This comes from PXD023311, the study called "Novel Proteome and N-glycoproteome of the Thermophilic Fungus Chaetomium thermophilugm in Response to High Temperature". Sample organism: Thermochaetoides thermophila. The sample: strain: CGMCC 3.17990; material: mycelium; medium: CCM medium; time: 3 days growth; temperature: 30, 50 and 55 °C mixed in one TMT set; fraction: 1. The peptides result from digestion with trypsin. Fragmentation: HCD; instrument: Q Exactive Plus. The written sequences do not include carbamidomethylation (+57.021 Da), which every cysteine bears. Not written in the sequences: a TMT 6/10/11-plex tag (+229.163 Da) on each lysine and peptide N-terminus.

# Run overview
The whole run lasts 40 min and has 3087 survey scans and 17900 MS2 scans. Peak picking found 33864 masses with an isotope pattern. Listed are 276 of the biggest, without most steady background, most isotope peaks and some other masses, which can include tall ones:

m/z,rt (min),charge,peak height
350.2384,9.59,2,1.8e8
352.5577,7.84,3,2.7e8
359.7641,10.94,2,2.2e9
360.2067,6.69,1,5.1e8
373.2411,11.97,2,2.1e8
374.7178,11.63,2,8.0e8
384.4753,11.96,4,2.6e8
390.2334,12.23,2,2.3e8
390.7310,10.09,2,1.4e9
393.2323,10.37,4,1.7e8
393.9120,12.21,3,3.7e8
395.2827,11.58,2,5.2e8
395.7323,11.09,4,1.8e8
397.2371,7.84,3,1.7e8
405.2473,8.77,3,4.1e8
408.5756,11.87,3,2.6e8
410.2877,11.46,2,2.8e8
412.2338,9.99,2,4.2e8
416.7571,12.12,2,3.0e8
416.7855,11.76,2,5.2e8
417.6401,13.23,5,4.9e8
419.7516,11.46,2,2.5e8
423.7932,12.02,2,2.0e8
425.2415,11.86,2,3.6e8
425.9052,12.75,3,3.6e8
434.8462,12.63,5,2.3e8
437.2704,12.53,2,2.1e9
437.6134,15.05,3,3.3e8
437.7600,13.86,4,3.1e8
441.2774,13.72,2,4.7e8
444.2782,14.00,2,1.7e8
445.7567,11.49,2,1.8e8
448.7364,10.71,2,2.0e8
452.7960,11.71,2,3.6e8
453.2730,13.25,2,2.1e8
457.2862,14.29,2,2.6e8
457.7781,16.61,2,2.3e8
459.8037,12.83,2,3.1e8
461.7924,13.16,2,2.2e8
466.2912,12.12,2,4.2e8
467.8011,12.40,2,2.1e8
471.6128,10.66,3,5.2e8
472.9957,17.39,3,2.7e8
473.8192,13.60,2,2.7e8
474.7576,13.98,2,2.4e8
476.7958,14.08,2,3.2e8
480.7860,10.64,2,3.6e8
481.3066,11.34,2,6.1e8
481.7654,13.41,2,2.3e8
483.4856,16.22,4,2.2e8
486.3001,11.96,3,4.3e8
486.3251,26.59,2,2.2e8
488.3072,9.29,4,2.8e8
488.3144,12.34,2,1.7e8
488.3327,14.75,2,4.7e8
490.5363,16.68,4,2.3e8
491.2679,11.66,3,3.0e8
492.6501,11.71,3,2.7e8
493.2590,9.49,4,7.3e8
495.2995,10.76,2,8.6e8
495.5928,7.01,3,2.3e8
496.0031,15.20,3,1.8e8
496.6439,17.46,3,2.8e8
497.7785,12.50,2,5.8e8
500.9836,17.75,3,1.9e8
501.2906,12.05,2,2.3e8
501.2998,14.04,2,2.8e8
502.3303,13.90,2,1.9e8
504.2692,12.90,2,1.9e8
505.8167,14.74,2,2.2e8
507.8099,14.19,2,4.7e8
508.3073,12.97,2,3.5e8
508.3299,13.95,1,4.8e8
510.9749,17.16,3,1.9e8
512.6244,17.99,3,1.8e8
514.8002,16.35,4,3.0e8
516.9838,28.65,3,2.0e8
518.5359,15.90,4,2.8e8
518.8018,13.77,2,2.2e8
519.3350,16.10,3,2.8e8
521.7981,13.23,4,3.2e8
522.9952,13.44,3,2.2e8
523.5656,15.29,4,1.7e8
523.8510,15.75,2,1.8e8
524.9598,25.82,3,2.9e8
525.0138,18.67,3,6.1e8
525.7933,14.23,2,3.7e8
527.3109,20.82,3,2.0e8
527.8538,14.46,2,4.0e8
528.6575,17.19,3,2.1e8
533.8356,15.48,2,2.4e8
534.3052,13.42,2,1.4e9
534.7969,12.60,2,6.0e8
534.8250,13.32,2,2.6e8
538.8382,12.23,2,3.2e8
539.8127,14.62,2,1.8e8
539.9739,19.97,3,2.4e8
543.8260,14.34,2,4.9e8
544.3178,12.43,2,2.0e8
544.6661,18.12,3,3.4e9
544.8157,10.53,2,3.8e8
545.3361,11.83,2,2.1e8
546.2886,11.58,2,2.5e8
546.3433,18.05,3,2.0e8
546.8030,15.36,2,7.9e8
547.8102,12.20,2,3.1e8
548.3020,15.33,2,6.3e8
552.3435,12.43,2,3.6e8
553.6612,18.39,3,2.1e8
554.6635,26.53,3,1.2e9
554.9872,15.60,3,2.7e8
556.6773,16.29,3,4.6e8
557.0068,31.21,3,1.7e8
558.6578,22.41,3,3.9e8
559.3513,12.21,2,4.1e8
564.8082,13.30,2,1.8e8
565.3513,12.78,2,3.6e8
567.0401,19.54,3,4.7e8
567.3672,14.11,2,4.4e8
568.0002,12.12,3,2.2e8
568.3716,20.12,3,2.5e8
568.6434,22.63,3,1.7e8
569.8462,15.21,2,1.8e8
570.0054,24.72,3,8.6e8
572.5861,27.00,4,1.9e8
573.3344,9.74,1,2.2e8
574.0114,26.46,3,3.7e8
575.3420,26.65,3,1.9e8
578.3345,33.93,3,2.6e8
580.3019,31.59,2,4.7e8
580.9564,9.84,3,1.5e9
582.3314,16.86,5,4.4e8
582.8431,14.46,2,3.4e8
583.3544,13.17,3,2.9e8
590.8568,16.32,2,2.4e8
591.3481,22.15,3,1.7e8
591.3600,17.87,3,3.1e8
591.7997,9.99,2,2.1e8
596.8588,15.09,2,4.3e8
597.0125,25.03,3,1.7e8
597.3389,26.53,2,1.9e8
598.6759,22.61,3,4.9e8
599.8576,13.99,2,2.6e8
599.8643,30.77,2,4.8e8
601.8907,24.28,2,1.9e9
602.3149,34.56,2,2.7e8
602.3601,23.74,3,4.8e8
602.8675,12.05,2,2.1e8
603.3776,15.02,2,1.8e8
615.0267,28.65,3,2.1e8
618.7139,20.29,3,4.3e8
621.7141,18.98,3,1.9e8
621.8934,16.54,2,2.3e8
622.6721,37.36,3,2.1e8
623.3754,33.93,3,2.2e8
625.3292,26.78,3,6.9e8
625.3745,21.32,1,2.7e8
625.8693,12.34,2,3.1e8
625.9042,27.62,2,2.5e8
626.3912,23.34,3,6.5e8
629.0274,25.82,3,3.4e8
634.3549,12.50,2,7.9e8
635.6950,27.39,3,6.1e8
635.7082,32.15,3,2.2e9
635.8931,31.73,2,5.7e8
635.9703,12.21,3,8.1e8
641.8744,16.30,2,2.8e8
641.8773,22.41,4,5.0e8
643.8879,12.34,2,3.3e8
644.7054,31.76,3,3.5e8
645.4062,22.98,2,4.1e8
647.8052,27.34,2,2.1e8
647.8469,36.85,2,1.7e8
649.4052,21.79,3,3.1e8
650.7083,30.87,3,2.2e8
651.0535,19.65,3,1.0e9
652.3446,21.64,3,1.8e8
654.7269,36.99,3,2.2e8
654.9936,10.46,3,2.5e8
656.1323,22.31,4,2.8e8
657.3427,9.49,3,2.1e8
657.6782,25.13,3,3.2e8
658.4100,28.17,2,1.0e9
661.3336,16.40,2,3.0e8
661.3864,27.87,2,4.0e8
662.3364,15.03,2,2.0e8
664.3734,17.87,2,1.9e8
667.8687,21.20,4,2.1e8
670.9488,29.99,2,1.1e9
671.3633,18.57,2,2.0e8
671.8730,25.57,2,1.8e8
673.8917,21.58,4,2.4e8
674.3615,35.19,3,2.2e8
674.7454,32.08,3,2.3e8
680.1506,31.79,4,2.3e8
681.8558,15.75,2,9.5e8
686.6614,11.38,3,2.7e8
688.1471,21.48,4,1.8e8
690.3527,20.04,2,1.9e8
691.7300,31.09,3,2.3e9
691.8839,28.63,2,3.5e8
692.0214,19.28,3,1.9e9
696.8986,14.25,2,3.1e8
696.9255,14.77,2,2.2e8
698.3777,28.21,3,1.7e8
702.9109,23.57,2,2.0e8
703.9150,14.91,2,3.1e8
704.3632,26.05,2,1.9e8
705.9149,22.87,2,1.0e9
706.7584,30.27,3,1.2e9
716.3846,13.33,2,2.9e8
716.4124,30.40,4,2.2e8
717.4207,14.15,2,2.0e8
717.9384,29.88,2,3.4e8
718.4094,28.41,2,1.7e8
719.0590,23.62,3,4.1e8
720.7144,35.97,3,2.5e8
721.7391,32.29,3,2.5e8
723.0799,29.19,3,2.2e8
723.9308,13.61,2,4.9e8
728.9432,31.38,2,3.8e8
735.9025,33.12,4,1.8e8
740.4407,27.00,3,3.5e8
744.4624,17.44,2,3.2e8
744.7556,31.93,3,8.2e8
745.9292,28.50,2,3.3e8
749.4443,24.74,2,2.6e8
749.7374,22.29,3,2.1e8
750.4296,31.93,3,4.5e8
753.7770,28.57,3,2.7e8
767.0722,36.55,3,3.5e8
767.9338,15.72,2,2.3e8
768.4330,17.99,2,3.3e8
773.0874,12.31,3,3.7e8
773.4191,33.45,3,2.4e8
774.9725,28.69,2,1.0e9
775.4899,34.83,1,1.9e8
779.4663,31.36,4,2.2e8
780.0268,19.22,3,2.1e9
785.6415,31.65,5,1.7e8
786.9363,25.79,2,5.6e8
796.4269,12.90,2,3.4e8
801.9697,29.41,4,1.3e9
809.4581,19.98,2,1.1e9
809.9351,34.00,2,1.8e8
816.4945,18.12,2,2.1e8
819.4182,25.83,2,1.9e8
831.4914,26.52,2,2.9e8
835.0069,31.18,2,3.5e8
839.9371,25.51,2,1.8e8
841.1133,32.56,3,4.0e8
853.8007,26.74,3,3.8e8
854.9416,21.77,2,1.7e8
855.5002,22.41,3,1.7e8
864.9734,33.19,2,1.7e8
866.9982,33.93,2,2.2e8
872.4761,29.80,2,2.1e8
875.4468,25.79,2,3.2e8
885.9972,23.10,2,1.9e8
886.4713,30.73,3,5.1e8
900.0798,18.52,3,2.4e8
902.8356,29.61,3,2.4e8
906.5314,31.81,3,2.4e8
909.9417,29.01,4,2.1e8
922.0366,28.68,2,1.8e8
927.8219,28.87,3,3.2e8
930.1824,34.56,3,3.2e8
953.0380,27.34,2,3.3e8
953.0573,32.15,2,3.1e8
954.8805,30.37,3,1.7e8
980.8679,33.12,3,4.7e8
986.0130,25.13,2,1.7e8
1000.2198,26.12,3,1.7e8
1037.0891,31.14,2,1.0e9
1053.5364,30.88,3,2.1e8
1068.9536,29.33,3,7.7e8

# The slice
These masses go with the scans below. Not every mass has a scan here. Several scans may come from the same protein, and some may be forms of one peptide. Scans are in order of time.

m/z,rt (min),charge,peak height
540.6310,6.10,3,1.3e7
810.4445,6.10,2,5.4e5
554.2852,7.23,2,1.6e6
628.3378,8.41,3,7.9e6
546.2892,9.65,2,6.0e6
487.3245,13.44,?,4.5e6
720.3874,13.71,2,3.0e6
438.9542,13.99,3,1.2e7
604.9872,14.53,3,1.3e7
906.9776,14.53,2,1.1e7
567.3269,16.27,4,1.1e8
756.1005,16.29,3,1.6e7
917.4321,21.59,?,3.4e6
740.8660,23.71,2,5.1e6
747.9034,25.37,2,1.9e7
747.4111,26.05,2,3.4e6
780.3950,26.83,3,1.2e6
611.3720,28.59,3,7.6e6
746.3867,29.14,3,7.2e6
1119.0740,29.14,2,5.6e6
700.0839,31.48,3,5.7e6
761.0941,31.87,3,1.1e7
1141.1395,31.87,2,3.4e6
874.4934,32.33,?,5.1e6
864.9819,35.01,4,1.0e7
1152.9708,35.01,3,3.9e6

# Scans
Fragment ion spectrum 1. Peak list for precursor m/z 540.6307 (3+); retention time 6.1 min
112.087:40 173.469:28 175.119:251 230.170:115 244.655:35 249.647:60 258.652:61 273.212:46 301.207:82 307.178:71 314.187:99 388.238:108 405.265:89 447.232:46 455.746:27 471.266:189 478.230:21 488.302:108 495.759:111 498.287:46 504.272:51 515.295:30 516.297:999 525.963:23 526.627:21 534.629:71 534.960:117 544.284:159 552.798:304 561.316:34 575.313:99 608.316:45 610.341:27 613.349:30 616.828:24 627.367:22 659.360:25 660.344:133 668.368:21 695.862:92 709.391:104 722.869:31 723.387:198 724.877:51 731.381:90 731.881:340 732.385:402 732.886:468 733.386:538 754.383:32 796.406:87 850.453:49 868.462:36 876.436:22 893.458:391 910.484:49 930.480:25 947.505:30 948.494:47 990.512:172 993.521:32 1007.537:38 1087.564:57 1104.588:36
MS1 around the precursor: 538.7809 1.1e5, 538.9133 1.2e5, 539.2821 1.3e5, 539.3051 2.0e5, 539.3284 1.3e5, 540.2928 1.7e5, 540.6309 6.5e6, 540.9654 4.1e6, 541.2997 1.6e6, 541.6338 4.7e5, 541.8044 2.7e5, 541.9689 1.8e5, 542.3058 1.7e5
Assignments:
ion	m/z
imm. R-NH3	112.087
y1	175.119
cleaved tag	230.170
a1	273.212
b1	301.207
y5++	314.187
b2	388.238
y8-NH3++	447.232
y8++	455.746
y4	471.266
int(PPPGE)	478.230
a3	488.302
y9-NH3++	495.759
b3-H2O	498.287
y9++	504.272
b3	516.297
precursor-H2O+++	534.629
precursor-NH3+++	534.960
y10-NH3++	544.284
y10++	552.798
b9++	575.313
y11-NH3++	608.316
y5-NH3	610.341
b4	613.349
y11++	616.828
y5	627.367
b11++	659.360
y12++	660.344
b12++	723.387
y7-NH3	796.406
y8-NH3	893.458
y8	910.484
y9-NH3	990.512
b8	993.521
y9	1007.537
y10-NH3	1087.564
y10	1104.588
Sequences that fit: {"ASQPPPGERPAQR": "99%"}

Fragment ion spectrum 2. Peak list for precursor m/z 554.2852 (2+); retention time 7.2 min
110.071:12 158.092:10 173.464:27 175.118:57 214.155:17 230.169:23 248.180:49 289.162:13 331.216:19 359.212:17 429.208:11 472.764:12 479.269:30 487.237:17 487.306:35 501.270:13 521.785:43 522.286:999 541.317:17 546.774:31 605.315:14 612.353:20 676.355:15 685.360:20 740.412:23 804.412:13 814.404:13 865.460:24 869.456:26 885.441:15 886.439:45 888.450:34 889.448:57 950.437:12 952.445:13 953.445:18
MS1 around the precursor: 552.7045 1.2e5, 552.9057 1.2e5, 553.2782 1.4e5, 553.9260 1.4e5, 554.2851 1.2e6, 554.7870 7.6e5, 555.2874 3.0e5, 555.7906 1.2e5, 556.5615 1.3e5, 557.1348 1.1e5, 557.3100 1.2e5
Assignments:
ion	m/z
y1-NH3	158.092
y1	175.118
cleaved tag	230.169
a1	331.216
b1	359.212
precursor-CH4SO++	522.286
b3-CH4SO	541.317
b3	605.315
b4-CH4SO	612.353
b4	676.355
y6-CH4SO	685.360
b5-CH4SO	740.412
b5	804.412
b6-CH4SO	869.456
Sequences that fit: {"EM[+15.9949]VAQER": "90%"}

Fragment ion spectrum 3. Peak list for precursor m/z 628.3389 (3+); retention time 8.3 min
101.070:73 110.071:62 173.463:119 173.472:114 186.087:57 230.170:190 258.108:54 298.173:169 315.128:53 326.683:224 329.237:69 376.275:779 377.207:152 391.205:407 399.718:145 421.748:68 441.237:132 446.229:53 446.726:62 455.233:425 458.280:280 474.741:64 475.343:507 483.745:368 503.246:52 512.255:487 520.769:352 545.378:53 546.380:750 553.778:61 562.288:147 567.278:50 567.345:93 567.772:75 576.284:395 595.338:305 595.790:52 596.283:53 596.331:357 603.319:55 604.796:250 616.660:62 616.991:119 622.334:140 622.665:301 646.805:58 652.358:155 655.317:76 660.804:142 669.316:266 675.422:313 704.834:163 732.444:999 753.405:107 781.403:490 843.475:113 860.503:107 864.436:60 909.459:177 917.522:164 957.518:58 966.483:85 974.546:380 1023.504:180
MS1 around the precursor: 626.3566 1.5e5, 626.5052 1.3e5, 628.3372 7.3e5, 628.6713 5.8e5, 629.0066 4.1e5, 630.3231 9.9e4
Assignments:
ion	m/z
imm. Q	101.070
imm. H	110.071
int(QG)	186.087
cleaved tag	230.170
int(EQ)	258.108
b3++	298.173
int(GEQ)	315.128
b4++	326.683
b1	329.237
y1	376.275
b5++	391.205
y6-H2O++	421.748
b6-H2O++	446.229
b6++	455.233
b2	458.280
b7-H2O++	474.741
y2	475.343
b7++	483.745
b8-H2O++	503.246
b8++	512.255
y3	546.380
b9-H2O++	567.278
a3	567.345
b9-NH3++	567.772
b9++	576.284
b3	595.338
b10-H2O++	595.790
b10-NH3++	596.283
b10++	604.796
precursor-H2O+++	622.334
precursor-NH3+++	622.665
b4	652.358
b11-NH3++	660.804
b11++	669.316
y4	675.422
b12++	704.834
y5	732.444
a5	753.405
b5	781.403
y6-NH3	843.475
y6	860.503
b6	909.459
y7	917.522
y8-NH3	957.518
b7	966.483
y8	974.546
b8	1023.504
Sequences that fit: {"VEHGEQGGQGEAVK": "99%"}

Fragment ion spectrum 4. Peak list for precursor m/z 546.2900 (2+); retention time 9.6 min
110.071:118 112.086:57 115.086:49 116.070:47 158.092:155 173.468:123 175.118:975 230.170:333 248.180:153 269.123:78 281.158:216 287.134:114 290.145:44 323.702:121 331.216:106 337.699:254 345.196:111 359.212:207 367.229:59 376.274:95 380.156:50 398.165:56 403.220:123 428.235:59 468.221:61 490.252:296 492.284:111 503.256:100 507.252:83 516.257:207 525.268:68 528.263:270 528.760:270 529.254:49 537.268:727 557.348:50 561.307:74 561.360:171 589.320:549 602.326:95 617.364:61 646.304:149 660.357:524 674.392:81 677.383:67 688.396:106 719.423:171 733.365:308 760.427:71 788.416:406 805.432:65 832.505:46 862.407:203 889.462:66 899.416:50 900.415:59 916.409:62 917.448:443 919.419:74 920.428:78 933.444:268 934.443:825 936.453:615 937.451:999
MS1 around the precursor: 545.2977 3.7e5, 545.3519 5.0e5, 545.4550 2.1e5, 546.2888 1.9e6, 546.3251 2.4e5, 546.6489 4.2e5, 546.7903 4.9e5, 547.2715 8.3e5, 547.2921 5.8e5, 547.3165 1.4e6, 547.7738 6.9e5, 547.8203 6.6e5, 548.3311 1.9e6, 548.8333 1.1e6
Against scan 2, the neutral mass is about 15.99 Da lighter. The peaks in common include scan 2's b1 and y1. Shifted by that mass: scan 2's b3 to 589.320, b4 to 660.357, b5 to 788.416.
Assignments:
ion	m/z
imm. R-NH3	112.086
y1-NH3	158.092
y1	175.118
cleaved tag	230.170
y2-NH3	287.134
a1	331.216
b1	359.212
b2	490.252
y4	503.256
b3	589.320
y5	602.326
b4	660.357
y6	733.365
b5	788.416
Sequences that fit: {"EMVAQER": "99%"}

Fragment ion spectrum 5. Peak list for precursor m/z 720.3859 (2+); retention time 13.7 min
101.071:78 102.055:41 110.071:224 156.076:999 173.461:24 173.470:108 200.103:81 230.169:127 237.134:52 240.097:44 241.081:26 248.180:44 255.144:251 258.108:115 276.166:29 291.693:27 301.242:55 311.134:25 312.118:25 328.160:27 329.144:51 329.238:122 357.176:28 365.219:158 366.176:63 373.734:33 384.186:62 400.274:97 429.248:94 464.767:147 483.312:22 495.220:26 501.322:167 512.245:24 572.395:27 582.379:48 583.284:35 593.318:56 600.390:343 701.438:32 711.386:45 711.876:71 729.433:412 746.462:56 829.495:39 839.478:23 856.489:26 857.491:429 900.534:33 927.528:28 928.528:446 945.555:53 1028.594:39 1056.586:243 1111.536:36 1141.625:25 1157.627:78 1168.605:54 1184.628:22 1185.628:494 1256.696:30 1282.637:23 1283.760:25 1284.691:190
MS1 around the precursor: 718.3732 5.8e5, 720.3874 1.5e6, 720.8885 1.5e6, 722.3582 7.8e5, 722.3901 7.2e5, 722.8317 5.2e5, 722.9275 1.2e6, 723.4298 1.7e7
Assignments:
ion	m/z
imm. Q	101.071
imm. E	102.055
imm. H	110.071
y1	156.076
int(QA)	200.103
cleaved tag	230.169
y2-H2O	237.134
int(EQ-H2O)	240.097
y2	255.144
int(EQ)	258.108
a1	301.242
int(EQA-H2O)	311.134
int(QAQ)	328.160
int(EQA)	329.144
b1	329.238
int(VEQ)	357.176
y3-H2O	366.176
y3	384.186
b2	400.274
b3-H2O	483.312
y4-NH3	495.220
b3	501.322
y4	512.245
a4	572.395
b4-H2O	582.379
y5	583.284
b4	600.390
a5	701.438
precursor-H2O++	711.386
precursor-NH3++	711.876
b5	729.433
a6	829.495
b6-H2O	839.478
b6	857.491
a7	900.534
b7	928.528
a8	1028.594
b8	1056.586
y10	1111.536
a9	1157.627
b9-NH3	1168.605
b9	1185.628
a10	1256.696
b10	1284.691
Sequences that fit: {"VATVEQAQEVH": "99%"}

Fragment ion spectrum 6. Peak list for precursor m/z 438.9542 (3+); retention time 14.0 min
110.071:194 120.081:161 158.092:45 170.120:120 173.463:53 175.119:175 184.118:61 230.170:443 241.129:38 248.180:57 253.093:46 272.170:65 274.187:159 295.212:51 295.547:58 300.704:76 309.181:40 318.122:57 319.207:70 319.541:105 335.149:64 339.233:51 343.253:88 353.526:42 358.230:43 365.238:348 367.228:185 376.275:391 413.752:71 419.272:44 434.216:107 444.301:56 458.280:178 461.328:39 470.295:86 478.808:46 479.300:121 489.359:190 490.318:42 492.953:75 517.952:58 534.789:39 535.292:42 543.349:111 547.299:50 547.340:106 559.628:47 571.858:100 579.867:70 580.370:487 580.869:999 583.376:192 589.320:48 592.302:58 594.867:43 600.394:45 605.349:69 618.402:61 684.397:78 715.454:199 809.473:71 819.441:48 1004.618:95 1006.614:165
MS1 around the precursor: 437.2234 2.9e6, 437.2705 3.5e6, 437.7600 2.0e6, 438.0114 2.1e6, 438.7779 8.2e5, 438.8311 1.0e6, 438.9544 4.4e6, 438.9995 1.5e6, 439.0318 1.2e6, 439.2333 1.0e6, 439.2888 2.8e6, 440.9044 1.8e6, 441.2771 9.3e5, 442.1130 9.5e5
Assignments:
ion	m/z
cleaved tag	230.170
b3++	300.704
b1	343.253
y4++	358.230
y1	376.275
b5++	413.752
b2	444.301
b6++	470.295
y2	489.359
b3-NH3	583.376
y3-H2O	600.394
y3	618.402
y4	715.454
b5-NH3	809.473
Sequences that fit: {"LTRPEIK": "99%"}

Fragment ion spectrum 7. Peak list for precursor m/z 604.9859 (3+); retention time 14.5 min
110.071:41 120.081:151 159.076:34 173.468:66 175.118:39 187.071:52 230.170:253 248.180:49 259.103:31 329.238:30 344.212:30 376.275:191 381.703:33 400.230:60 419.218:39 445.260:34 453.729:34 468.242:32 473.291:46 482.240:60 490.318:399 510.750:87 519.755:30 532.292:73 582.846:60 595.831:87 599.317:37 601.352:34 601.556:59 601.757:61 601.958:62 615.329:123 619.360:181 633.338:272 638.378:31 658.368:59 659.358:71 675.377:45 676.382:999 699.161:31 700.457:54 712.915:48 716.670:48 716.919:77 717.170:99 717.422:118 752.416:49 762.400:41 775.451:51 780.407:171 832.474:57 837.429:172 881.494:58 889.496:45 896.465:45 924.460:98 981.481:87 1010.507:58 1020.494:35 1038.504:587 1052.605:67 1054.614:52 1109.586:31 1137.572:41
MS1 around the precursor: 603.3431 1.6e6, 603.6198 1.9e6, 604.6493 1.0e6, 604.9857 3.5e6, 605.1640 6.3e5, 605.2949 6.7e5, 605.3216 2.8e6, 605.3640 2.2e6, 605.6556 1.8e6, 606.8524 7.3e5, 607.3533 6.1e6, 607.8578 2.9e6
Assignments:
ion	m/z
imm. F	120.081
int(GE-CO)	159.076
int(GE)	187.071
cleaved tag	230.170
int(GSGG)	259.103
b1	344.212
y1	376.275
b2	445.260
y2-NH3	473.291
y2	490.318
b3	532.292
precursor-NH3+++	599.317
y3-H2O	601.352
b4-H2O	615.329
y3	619.360
b4	633.338
y4-H2O	658.368
y4-NH3	659.358
y4	676.382
a5	752.416
b5-H2O	762.400
y5	775.451
b5	780.407
y6	832.474
b6	837.429
y7	889.496
a7	896.465
b7	924.460
b8	981.481
a9	1010.507
b9-H2O	1020.494
b9	1038.504
b10	1137.572
Sequences that fit: {"NTSTFGSGGVGENK": "99%"}

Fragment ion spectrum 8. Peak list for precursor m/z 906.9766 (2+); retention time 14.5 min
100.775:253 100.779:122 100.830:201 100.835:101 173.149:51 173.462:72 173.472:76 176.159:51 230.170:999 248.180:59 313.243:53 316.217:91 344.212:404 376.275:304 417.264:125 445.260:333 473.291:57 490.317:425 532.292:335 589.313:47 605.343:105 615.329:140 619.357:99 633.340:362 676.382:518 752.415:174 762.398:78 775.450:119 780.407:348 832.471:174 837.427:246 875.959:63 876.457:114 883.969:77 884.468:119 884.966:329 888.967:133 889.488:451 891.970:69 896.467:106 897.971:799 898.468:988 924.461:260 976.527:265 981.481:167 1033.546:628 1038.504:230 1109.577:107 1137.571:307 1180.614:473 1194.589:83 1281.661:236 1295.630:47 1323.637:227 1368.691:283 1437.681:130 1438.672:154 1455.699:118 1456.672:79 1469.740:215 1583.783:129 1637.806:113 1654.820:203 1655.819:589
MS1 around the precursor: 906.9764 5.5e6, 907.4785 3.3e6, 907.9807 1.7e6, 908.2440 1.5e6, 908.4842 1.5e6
The same neutral mass as scan 7, in a different charge state and at about the same time. Recurring here: scan 7's b10, y1, y2, y3, y4, y5, y6 and y7.
Assignments:
ion	m/z
cleaved tag	230.170
a1	316.217
b1	344.212
y1	376.275
a2	417.264
b2	445.260
y2-NH3	473.291
y2	490.317
b3	532.292
a4	605.343
b4-H2O	615.329
y3	619.357
b4	633.340
y4	676.382
a5	752.415
b5-H2O	762.398
y5	775.450
b5	780.407
y6	832.471
b6	837.427
y7	889.488
a7	896.467
precursor-H2O++	897.971
precursor-NH3++	898.468
b7	924.461
y8	976.527
b8	981.481
y9	1033.546
b9	1038.504
a10	1109.577
b10	1137.571
y10	1180.614
b11	1194.589
y11	1281.661
b12	1323.637
y12	1368.691
b13	1437.681
b13 iso1	1438.672
y13	1469.740
Sequences that fit: {"NTSTFGSGGVGENK": "99%"}

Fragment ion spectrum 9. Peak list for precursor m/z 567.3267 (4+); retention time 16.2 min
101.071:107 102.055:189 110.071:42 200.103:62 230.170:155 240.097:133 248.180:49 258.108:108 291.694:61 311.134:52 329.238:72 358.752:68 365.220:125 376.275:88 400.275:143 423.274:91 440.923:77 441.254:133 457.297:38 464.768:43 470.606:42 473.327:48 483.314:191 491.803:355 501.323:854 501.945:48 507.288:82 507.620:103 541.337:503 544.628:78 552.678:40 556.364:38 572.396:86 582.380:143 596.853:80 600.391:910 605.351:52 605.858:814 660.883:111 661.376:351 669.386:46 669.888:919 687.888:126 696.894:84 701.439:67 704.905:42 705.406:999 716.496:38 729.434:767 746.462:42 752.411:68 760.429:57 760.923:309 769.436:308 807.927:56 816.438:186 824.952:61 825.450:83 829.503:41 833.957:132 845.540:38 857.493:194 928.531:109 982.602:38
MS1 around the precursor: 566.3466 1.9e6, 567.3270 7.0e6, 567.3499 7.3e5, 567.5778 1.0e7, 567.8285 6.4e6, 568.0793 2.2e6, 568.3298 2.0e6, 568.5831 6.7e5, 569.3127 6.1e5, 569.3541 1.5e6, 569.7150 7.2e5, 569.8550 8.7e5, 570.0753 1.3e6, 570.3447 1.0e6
Compared with scan 5, the neutral mass is about 826.52 Da heavier. Recurring here: scan 5's b1, b2, b3, b4, b5, b6 and b7. Moved by the same mass: scan 5's y1 to 982.602 (y6 here).
Assignments:
ion	m/z
imm. Q	101.071
imm. E	102.055
imm. H	110.071
int(QA)	200.103
cleaved tag	230.170
int(EQ-H2O)	240.097
int(EQ)	258.108
b1	329.238
y4++	358.752
y1	376.275
b2	400.275
y5++	423.274
y10+++	470.606
a3	473.327
b3-H2O	483.314
y6++	491.803
b3	501.323
y7++	541.337
a4	572.396
b4-H2O	582.380
y8-H2O++	596.853
b4	600.391
y8++	605.858
y9-H2O++	660.883
y9-NH3++	661.376
y9++	669.888
y10-NH3++	696.894
a5	701.439
y10++	705.406
y4	716.496
b5	729.434
y11-H2O++	760.429
y11-NH3++	760.923
y11++	769.436
y12-H2O++	824.952
y12-NH3++	825.450
a6	829.503
y12++	833.957
y5	845.540
b6	857.493
b7	928.531
y6	982.602
Sequences that fit: {"VATVEQAQEVHEAIRK": "99%"}

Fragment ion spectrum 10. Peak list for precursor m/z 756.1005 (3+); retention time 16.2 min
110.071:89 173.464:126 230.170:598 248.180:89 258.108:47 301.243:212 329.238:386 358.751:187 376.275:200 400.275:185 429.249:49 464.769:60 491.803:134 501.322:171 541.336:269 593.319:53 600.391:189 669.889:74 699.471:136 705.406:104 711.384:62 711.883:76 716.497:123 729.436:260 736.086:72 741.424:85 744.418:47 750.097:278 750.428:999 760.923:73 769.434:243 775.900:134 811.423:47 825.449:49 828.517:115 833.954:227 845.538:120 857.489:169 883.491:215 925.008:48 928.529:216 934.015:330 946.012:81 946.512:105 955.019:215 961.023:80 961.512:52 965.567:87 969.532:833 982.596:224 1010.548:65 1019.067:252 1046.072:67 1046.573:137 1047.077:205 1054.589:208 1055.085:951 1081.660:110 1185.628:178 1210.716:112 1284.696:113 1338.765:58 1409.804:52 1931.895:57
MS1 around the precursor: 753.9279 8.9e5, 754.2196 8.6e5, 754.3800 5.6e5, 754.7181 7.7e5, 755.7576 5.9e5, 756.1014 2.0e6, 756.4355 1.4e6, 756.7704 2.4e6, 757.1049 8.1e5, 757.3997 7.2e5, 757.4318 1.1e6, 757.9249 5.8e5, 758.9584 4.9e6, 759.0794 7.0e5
Same neutral mass as scan 9, at another charge and at about the same time. The peaks in common include that scan's y5, y6, y6++, y7++, y9++, y10++, y11++ and y12++.
Assignments:
ion	m/z
imm. H	110.071
cleaved tag	230.170
int(EQ)	258.108
a1	301.243
b1	329.238
y4++	358.751
y1	376.275
b2	400.275
y6++	491.803
b3	501.322
y7++	541.336
b4	600.391
y9++	669.889
y4-NH3	699.471
y10++	705.406
b11++	711.384
b11++ iso1	711.883
y4	716.497
b5	729.436
precursor-H2O+++	750.097
precursor-NH3+++	750.428
y11-NH3++	760.923
y11++	769.434
b12++	775.900
b13++	811.423
y12-NH3++	825.449
y5-NH3	828.517
y12++	833.954
y5	845.538
b6	857.489
y13++	883.491
y14-H2O++	925.008
b7	928.529
y14++	934.015
b15++	946.012
b15++ iso1	946.512
y15-NH3++	961.023
y6-NH3	965.567
y15++	969.532
y6	982.596
y7	1081.660
b9	1185.628
y8	1210.716
b10	1284.696
y9	1338.765
y10	1409.804
Sequences that fit: {"VATVEQAQEVHEAIRK": "99%"}

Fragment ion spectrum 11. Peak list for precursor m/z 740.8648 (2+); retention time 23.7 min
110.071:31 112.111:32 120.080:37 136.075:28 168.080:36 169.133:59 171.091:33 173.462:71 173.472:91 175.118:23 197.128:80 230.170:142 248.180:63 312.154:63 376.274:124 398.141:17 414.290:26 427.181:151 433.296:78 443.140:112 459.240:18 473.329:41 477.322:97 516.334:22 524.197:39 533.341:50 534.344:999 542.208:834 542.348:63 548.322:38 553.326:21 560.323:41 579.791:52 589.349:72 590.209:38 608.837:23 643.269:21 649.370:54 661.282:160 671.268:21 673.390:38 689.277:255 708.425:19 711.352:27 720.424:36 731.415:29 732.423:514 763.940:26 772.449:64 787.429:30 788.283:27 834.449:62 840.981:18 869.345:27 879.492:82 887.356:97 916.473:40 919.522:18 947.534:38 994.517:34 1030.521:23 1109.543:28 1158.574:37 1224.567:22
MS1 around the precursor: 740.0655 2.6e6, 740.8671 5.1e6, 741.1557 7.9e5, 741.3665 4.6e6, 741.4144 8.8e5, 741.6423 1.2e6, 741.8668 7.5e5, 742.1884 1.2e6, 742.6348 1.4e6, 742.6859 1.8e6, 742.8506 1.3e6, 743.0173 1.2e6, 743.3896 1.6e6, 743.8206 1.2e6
Assignments: none made
Sequences that fit: no reliable match

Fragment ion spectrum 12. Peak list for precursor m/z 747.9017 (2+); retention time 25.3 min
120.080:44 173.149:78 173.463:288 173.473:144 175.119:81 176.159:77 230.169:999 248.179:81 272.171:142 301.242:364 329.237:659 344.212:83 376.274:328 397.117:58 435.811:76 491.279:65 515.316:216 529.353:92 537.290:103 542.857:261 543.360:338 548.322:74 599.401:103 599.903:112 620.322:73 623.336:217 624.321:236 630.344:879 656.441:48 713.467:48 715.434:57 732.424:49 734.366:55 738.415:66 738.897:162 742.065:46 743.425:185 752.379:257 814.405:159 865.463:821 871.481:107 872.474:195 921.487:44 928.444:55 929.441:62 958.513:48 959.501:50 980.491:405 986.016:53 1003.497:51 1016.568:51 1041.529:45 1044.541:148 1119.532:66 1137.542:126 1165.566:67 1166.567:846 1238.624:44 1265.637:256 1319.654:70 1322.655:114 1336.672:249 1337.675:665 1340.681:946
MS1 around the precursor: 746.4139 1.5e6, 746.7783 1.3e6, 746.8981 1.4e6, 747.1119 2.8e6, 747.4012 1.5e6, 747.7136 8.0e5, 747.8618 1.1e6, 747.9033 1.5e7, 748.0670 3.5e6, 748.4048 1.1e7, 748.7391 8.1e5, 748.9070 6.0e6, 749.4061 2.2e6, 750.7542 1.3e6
Assignments:
ion	m/z
cleaved tag	230.169
a1	301.242
b1	329.237
y1	376.274
b2	515.316
y3	623.336
b3	630.344
a4	715.434
y4-H2O	734.366
precursor-H2O++	738.897
b4	743.425
y4	752.379
y5	865.463
b5	872.474
b6	959.501
y6	980.491
b7	1119.532
y7	1166.567
Sequences that fit: {"VWDLQ[+0.9840]SCK": "99%"}

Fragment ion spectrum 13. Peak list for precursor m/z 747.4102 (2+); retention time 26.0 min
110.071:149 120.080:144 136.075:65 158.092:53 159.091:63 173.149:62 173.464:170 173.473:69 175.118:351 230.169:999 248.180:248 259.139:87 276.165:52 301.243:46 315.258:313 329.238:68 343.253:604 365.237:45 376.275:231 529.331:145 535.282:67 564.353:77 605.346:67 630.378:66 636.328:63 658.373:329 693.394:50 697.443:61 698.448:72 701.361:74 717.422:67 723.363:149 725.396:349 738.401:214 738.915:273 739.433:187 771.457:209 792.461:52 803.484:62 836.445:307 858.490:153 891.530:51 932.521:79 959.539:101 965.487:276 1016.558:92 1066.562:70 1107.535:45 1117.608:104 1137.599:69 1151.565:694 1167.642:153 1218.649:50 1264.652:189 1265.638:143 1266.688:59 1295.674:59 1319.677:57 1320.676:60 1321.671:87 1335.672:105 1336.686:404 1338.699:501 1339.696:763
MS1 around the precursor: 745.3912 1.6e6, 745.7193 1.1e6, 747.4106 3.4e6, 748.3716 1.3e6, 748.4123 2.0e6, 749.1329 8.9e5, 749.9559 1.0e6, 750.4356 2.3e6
Assignments:
ion	m/z
y1-NH3	158.092
imm. W	159.091
y1	175.118
cleaved tag	230.169
y2-NH3	259.139
y2	276.165
a1	315.258
b1	343.253
b2	529.331
y5	535.282
a3	630.378
y6	636.328
b3	658.373
y7	723.363
precursor-H2O++	738.401
b4	771.457
y8	836.445
b5	858.490
b6	959.539
y9	965.487
b7	1016.558
b8	1117.608
y10	1151.565
b9	1218.649
Sequences that fit: {"LWELSTGTTTR": "99%"}

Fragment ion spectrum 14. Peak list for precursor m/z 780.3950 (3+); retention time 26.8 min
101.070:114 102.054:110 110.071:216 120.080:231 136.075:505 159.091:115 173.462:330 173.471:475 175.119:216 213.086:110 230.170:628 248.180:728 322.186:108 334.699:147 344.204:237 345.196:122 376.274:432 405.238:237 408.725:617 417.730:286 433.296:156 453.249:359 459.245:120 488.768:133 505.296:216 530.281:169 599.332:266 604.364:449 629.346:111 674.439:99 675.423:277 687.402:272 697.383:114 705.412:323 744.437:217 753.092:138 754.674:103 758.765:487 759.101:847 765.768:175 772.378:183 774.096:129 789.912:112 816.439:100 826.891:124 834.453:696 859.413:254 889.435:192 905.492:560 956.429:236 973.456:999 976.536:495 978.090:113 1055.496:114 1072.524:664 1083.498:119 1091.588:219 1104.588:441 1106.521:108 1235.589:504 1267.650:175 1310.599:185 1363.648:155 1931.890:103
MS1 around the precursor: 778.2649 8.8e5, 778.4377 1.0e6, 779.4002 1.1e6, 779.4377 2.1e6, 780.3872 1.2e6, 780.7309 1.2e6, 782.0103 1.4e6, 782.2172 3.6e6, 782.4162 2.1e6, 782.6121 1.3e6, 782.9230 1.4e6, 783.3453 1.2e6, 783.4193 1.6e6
Assignments:
ion	m/z
imm. Q	101.070
imm. E	102.054
imm. H	110.071
imm. F	120.080
imm. Y	136.075
y1	175.119
cleaved tag	230.170
y2	322.186
y3	459.245
b3	505.296
y4	530.281
b4	604.364
b5-H2O	687.402
b5	705.412
y6	772.378
b6-H2O	816.439
b6	834.453
y7	859.413
b7	905.492
y8-NH3	956.429
y8	973.456
b8	976.536
y9-NH3	1055.496
y9	1072.524
b9	1104.588
y10	1235.589
b10	1267.650
y11	1363.648
Sequences that fit: {"AGFVTEAAQYVNSNQAHFR": "99%"}

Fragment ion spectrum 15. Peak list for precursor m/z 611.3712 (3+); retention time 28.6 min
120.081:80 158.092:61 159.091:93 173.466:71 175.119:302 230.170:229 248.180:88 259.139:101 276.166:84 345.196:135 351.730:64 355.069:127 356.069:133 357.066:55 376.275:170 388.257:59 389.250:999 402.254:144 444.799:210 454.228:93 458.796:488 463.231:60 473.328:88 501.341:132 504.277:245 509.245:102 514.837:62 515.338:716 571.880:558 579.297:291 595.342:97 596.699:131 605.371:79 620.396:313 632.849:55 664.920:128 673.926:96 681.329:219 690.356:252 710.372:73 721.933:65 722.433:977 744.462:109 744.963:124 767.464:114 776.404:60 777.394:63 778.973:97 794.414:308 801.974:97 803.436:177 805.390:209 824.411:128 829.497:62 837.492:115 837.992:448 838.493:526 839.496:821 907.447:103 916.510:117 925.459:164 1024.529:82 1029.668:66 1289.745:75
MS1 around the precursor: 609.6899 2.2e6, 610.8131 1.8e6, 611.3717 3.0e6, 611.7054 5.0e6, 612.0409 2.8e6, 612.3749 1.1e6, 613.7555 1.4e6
Assignments:
ion	m/z
y1-NH3	158.092
imm. W	159.091
y1	175.119
cleaved tag	230.170
y2-NH3	259.139
y2	276.166
b1	345.196
b2++	351.730
y3	389.250
b3++	402.254
b4++	458.796
y4	504.277
b5++	515.338
b6++	571.880
precursor-H2O+++	605.371
b7++	664.920
y5	690.356
b8++	722.433
y10++	744.462
y10++ iso1	744.963
b9++	778.973
y6	803.436
b10++	829.497
b5	1029.668
Sequences that fit: {"DKTLIIWN[+0.9840]LTR": "99%"}

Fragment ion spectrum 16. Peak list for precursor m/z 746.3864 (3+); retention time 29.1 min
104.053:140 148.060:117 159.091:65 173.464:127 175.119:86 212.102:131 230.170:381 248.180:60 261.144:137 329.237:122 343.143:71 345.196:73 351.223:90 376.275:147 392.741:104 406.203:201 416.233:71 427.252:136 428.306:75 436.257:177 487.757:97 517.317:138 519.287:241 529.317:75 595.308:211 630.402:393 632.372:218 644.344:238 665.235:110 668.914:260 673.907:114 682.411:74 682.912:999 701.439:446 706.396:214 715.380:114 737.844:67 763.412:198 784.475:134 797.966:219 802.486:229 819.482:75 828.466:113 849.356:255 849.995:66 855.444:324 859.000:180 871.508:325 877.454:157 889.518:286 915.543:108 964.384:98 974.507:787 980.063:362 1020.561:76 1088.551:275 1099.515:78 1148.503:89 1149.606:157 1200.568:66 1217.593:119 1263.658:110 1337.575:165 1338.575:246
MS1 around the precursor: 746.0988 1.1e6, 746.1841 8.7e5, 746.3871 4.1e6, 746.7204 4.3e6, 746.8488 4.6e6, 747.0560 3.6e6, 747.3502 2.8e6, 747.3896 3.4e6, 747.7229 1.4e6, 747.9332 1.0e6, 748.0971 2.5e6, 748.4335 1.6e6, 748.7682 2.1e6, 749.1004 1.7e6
Assignments:
ion	m/z
imm. M	104.053
y1	175.119
int(NP)	212.102
cleaved tag	230.170
b1	329.237
int(PNM)	343.143
y4	406.203
y9++	487.757
b3	517.317
y5	519.287
b4	630.402
y6	632.372
b5	701.439
y7	763.412
b6-H2O	784.475
b6	802.486
b7-H2O	871.508
y8	877.454
b7	889.518
y9	974.507
b8	1020.561
y10	1088.551
b9	1149.606
y11-NH3	1200.568
y11	1217.593
Sequences that fit: {"VTSLATSMENPNMLLSGSR": "99%"}

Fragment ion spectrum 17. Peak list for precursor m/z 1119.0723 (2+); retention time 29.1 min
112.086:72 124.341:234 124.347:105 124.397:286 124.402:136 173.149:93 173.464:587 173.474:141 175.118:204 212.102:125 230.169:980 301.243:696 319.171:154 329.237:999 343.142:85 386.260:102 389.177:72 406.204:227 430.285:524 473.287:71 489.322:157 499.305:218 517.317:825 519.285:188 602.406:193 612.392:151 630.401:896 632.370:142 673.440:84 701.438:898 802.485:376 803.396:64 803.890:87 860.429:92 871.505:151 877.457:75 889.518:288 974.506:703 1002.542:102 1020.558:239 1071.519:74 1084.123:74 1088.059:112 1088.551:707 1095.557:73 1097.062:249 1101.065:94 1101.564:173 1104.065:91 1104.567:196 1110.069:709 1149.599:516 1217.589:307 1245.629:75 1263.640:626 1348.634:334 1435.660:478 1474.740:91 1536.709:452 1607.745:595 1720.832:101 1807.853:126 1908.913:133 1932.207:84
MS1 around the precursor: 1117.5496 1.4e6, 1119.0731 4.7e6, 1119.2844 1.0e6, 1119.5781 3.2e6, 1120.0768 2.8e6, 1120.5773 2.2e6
The same neutral mass as scan 16, at another charge and at about the same time. Shared peaks include that scan's y1, y4, y5, y6, y8, y9, y10 and y11.
Assignments:
ion	m/z
imm. R-NH3	112.086
y1	175.118
int(NP)	212.102
cleaved tag	230.169
a1	301.243
y3	319.171
b1	329.237
int(PNM)	343.142
y4-NH3	389.177
y4	406.204
b2	430.285
a3	489.322
b3-H2O	499.305
b3	517.317
y5	519.285
a4	602.406
b4-H2O	612.392
b4	630.401
y6	632.370
a5	673.440
b5	701.438
b6	802.485
y8-NH3	860.429
b7-H2O	871.505
y8	877.457
b7	889.518
y9	974.506
b8-H2O	1002.542
b8	1020.558
y10-NH3	1071.519
y10	1088.551
precursor-H2O++	1110.069
b9	1149.599
y11	1217.589
b10-H2O	1245.629
b10	1263.640
y12	1348.634
y13	1435.660
b12	1474.740
y14	1536.709
y15	1607.745
y16	1720.832
y17	1807.853
y18	1908.913
Sequences that fit: {"VTSLATSMENPNMLLSGSR": "99%"}

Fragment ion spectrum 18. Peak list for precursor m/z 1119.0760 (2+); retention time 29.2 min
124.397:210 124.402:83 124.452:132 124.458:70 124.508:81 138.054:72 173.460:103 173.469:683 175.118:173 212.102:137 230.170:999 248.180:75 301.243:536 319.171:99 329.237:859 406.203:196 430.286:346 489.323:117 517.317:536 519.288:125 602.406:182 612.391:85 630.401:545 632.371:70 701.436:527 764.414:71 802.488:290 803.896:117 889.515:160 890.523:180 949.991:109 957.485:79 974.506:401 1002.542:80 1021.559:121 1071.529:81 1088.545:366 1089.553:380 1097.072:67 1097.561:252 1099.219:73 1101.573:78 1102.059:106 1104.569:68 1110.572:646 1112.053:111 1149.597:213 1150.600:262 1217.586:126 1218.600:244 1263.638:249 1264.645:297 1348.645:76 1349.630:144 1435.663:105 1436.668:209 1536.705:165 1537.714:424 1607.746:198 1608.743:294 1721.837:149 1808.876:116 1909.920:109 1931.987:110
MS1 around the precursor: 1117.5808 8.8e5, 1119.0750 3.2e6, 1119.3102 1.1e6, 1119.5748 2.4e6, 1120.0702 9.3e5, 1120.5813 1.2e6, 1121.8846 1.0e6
The same neutral mass as scan 16, at another charge and at about the same time. The peaks in common include that scan's b9, y1, y4, y5, y6, y9, y10 and y11.
Assignments:
ion	m/z
y1	175.118
int(NP)	212.102
cleaved tag	230.170
a1	301.243
y3	319.171
b1	329.237
y4	406.203
b2	430.286
a3	489.323
b3	517.317
y5	519.288
a4	602.406
b4-H2O	612.391
b4	630.401
y6	632.371
b5	701.436
b6	802.488
b7	889.515
b7 iso1	890.523
y9-NH3	957.485
y9	974.506
b8-H2O	1002.542
y10-NH3	1071.529
y10	1088.545
y10 iso1	1089.553
precursor-NH3++	1110.572
b9	1149.597
b9 iso1	1150.600
y11	1217.586
b10	1263.638
b10 iso1	1264.645
y12	1348.645
y13	1435.663
y14	1536.705
y15	1607.746
y15 iso1	1608.743
Sequences that fit: {"VTSLATSMENPNMLLSGSR": "99%"}

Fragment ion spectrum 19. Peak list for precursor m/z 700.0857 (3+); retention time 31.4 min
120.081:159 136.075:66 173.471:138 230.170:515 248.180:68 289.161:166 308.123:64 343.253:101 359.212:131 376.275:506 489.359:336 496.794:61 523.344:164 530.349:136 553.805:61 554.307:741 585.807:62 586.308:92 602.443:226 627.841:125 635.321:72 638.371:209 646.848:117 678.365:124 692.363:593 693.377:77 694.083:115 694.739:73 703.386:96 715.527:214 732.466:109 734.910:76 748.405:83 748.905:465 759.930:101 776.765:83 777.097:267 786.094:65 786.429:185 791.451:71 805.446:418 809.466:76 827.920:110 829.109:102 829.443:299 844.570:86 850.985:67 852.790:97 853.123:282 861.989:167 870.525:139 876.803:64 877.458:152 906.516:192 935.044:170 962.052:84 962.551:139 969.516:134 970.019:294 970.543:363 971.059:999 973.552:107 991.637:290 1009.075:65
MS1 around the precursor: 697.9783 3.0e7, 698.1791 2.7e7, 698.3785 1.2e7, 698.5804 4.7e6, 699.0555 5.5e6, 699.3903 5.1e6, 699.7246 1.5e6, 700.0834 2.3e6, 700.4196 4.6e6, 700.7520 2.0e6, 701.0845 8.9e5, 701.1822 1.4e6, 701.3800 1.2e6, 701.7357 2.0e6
Assignments:
ion	m/z
imm. F	120.081
cleaved tag	230.170
b1	359.212
y1	376.275
y2	489.359
b4++	496.794
b5++	554.307
y3	602.443
b6++	627.841
b3	635.321
b7++	692.363
precursor-H2O+++	694.083
y4	715.527
y8++	732.466
b8++	748.905
b9++	805.446
y5	844.570
b10++	861.989
y10++	870.525
y6	991.637
Sequences that fit: {"EFEKDFELIIK": "99%"}

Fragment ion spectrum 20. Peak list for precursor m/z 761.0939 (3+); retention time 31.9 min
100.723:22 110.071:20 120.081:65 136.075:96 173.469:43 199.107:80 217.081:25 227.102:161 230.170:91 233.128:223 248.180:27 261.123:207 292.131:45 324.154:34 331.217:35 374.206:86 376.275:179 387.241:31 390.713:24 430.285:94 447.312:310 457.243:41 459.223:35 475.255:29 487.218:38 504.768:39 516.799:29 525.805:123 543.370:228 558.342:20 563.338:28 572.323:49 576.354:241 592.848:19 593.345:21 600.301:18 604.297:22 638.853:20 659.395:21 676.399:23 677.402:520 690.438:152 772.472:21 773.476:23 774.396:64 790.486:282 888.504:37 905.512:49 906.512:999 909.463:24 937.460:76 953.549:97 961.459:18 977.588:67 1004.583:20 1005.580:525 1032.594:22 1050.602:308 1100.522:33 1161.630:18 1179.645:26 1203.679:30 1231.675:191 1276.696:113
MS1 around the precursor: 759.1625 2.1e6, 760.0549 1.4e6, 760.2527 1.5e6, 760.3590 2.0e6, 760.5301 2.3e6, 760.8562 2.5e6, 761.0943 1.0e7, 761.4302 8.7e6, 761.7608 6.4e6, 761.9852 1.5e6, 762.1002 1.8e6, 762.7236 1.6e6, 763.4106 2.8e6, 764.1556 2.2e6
Assignments:
ion	m/z
imm. F	120.081
imm. Y	136.075
int(PE-CO)	199.107
int(TD)	217.081
int(PE)	227.102
cleaved tag	230.170
int(PY-CO)	233.128
int(PY)	261.123
int(PEP)	324.154
b1	331.217
int(PYL)	374.206
y1	376.275
b2	430.285
y2	447.312
int(PYLT)	475.255
int(PEPY)	487.218
y7-H2O++	516.799
y7++	525.805
b3	543.370
y3-H2O	558.342
y3	576.354
int(PEPYL)	600.301
int(PYLTE)	604.297
y9++	638.853
y4-H2O	659.395
y4	677.402
b4	690.438
y5-H2O	772.472
b5-H2O	773.476
y5	790.486
b6-H2O	888.504
b6	906.512
y6	953.549
a7	977.588
b7	1005.580
y7-H2O	1032.594
y7	1050.602
y8-H2O	1161.630
y8	1179.645
a9	1203.679
b9	1231.675
y9	1276.696
Sequences that fit: {"TVLFTDVPEPYLTEAK": "99%"}

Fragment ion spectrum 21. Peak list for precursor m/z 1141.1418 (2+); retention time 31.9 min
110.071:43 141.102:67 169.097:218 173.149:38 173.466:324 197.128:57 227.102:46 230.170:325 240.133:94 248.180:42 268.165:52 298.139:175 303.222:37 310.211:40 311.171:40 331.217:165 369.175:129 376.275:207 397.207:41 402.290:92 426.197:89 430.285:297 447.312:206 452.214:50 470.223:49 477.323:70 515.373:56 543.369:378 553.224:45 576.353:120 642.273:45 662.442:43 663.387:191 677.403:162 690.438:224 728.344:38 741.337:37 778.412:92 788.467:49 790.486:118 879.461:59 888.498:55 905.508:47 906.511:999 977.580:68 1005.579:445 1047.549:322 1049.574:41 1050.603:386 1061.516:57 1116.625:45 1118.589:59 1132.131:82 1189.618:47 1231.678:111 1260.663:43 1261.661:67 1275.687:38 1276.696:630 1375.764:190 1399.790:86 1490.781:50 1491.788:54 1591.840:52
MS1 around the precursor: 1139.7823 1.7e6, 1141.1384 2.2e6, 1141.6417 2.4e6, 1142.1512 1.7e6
The same neutral mass as scan 20, in a different charge state and at about the same time. The peaks in common include scan 20's b9, y1, y2, y3, y4, y5, y7 and y9.
Assignments:
ion	m/z
int(VP)	197.128
int(PE)	227.102
cleaved tag	230.170
a1	303.222
b1	331.217
y1	376.275
a2	402.290
b2	430.285
y2	447.312
a3	515.373
b3	543.369
y3	576.353
a4	662.442
y4	677.403
b4	690.438
y5	790.486
b6-H2O	888.498
b6	906.511
a7	977.580
b7	1005.579
y7	1050.603
precursor-H2O++	1132.131
b9	1231.678
y9	1276.696
y10	1375.764
y11	1490.781
b11	1491.788
y12	1591.840
Sequences that fit: {"TVLFTDVPEPYLTEAK": "99%"}

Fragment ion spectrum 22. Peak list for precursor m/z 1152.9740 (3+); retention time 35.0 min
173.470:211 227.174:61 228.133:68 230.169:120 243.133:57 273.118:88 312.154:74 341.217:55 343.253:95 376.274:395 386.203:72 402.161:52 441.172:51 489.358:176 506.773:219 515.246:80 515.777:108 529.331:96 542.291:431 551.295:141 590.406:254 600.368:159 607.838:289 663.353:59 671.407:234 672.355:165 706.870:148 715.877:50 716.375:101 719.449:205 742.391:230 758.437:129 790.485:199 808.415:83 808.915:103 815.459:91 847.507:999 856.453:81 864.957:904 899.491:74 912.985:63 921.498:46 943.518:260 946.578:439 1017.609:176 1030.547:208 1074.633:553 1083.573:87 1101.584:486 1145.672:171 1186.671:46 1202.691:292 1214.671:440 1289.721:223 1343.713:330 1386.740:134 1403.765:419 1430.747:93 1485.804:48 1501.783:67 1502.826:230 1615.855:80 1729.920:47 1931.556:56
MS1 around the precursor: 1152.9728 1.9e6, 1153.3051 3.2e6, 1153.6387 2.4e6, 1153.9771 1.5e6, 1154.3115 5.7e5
Assignments:
ion	m/z
int(IL)	227.174
int(NI)	228.133
cleaved tag	230.169
int(LE)	243.133
int(SGQ)	273.118
int(NIL)	341.217
b1	343.253
y1	376.274
int(SANI)	386.203
int(ESAN)	402.161
y2	489.358
b2	529.331
y3	590.406
b3	600.368
b4	671.407
y4	719.449
b5	758.437
y5	790.485
b6	815.459
y6	847.507
b7	943.518
y7	946.578
y8	1017.609
b8	1030.547
y9	1074.633
b9-H2O	1083.573
b9	1101.584
y10	1145.672
a10	1186.671
y11	1202.691
b10	1214.671
y12	1289.721
b11	1343.713
y13-NH3	1386.740
y13	1403.765
b12	1430.747
y14-NH3	1485.804
b13	1501.783
y14	1502.826
Sequences that fit: {"LWAASGQSALESANILLVNSGAGAVGAETLK": "99%"}

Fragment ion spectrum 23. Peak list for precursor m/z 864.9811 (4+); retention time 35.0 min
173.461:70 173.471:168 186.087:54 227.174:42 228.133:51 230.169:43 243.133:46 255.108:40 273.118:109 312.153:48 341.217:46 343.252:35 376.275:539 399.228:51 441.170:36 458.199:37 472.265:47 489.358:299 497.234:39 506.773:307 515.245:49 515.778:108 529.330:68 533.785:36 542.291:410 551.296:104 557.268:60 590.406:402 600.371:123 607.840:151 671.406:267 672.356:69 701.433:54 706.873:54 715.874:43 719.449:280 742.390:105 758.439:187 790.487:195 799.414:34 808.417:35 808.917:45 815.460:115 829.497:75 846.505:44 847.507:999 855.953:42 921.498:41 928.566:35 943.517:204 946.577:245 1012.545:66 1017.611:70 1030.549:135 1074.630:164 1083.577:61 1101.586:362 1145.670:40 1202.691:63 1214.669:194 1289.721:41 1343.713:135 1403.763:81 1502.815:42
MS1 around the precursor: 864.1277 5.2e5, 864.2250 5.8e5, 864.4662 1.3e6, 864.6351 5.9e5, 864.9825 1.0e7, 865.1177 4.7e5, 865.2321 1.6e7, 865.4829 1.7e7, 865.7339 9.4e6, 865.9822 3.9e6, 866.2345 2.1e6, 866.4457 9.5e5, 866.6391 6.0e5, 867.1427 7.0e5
Same neutral mass as scan 22, at another charge and at about the same time. Shared peaks include that scan's y6, y7, y8, y9, y10, y11, y12 and y13.
Assignments:
ion	m/z
int(GQ)	186.087
int(IL)	227.174
int(NI)	228.133
cleaved tag	230.169
int(LE)	243.133
int(SGQ-H2O)	255.108
int(SGQ)	273.118
int(NIL)	341.217
b1	343.252
y1	376.275
y2	489.358
b2	529.330
y3	590.406
b3	600.371
b4	671.406
y4-H2O	701.433
y4	719.449
b5	758.439
y5	790.487
b6	815.460
y6-H2O	829.497
y6	847.507
y7-H2O	928.566
b7	943.517
y7	946.577
b8-H2O	1012.545
y8	1017.611
b8	1030.549
y9	1074.630
b9-H2O	1083.577
b9	1101.586
y10	1145.670
y11	1202.691
b10	1214.669
y12	1289.721
b11	1343.713
y13	1403.763
Sequences that fit: {"LWAASGQSALESANILLVNSGAGAVGAETLK": "99%"}

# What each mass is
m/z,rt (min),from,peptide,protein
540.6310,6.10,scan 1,ASQPPPGERPAQR,NIC96
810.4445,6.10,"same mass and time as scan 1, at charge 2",ASQPPPGERPAQR,NIC96
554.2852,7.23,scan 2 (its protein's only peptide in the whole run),EM[+15.9949]VAQER,DUF1749-domain-containing protein (G0S5F0) (rests on one peptide)
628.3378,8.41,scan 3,VEHGEQGGQGEAVK,Uncharacterized protein (G0RYX1)
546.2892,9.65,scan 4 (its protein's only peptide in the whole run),EMVAQER,DUF1749-domain-containing protein (G0S5F0) (rests on one peptide)
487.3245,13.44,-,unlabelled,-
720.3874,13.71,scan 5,VATVEQAQEVH,Triosephosphate isomerase (G0S613)
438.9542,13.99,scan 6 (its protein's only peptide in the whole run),LTRPEIK,non-specific serine/threonine protein kinase (G0SHH1) (rests on one peptide)
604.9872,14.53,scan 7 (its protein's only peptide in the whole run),NTSTFGSGGVGENK,Putative GTP-binding protein (G0SDR3) (rests on one peptide)
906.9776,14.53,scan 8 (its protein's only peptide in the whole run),NTSTFGSGGVGENK,Putative GTP-binding protein (G0SDR3) (rests on one peptide)
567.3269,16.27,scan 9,VATVEQAQEVHEAIRK,Triosephosphate isomerase (G0S613)
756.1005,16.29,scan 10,VATVEQAQEVHEAIRK,Triosephosphate isomerase (G0S613)
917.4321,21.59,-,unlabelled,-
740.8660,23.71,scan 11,unlabelled,-
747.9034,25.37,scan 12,VWDLQ[+0.9840]SCK,Putative guanine nucleotide-binding protein (G0S9U0)
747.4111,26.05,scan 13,LWELSTGTTTR,Putative guanine nucleotide-binding protein (G0S9U0)
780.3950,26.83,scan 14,AGFVTEAAQYVNSNQAHFR,NIC96
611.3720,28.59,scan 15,DKTLIIWN[+0.9840]LTR,Putative guanine nucleotide-binding protein (G0S9U0)
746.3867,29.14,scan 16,VTSLATSMENPNMLLSGSR,Putative guanine nucleotide-binding protein (G0S9U0)
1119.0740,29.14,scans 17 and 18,VTSLATSMENPNMLLSGSR,Putative guanine nucleotide-binding protein (G0S9U0)
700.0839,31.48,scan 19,EFEKDFELIIK,Uncharacterized protein (G0RYX1)
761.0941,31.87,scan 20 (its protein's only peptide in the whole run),TVLFTDVPEPYLTEAK,Putative phosphate metabolism protein (G0S887) (rests on one peptide)
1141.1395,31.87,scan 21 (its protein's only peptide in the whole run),TVLFTDVPEPYLTEAK,Putative phosphate metabolism protein (G0S887) (rests on one peptide)
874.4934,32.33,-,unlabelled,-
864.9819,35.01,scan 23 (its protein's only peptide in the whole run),LWAASGQSALESANILLVNSGAGAVGAETLK,NEDD8-activating enzyme E1 regulatory subunit (G0S5W2) (rests on one peptide)
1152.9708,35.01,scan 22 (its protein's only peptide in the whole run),LWAASGQSALESANILLVNSGAGAVGAETLK,NEDD8-activating enzyme E1 regulatory subunit (G0S5W2) (rests on one peptide)

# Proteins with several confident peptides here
- Scans 1 and 14: 2 peptides of Nucleoporin NIC96 (NIC96, G0S024, Chaetomium thermophilum). These scans cover residues 334-346 and 564-582 of its 1112 residues.
- Scans 3 and 19: 2 peptides of Uncharacterized protein (CTHT_0000880, G0RYX1, Chaetomium thermophilum). These scans cover residues 224-237 and 542-552 of its 887 residues.
- Scans 5, 9 and 10: 2 peptides of Triosephosphate isomerase (CTHT_0025650, G0S613, Chaetomium thermophilum). These scans cover residues 177-192 of its 250 residues.
- Scans 12, 13, 15, 16, 17 and 18: 4 peptides of Putative guanine nucleotide-binding protein (CTHT_0047160, G0S9U0, Chaetomium thermophilum). These scans cover residues 18-47, 89-99 and 176-183 of its 316 residues.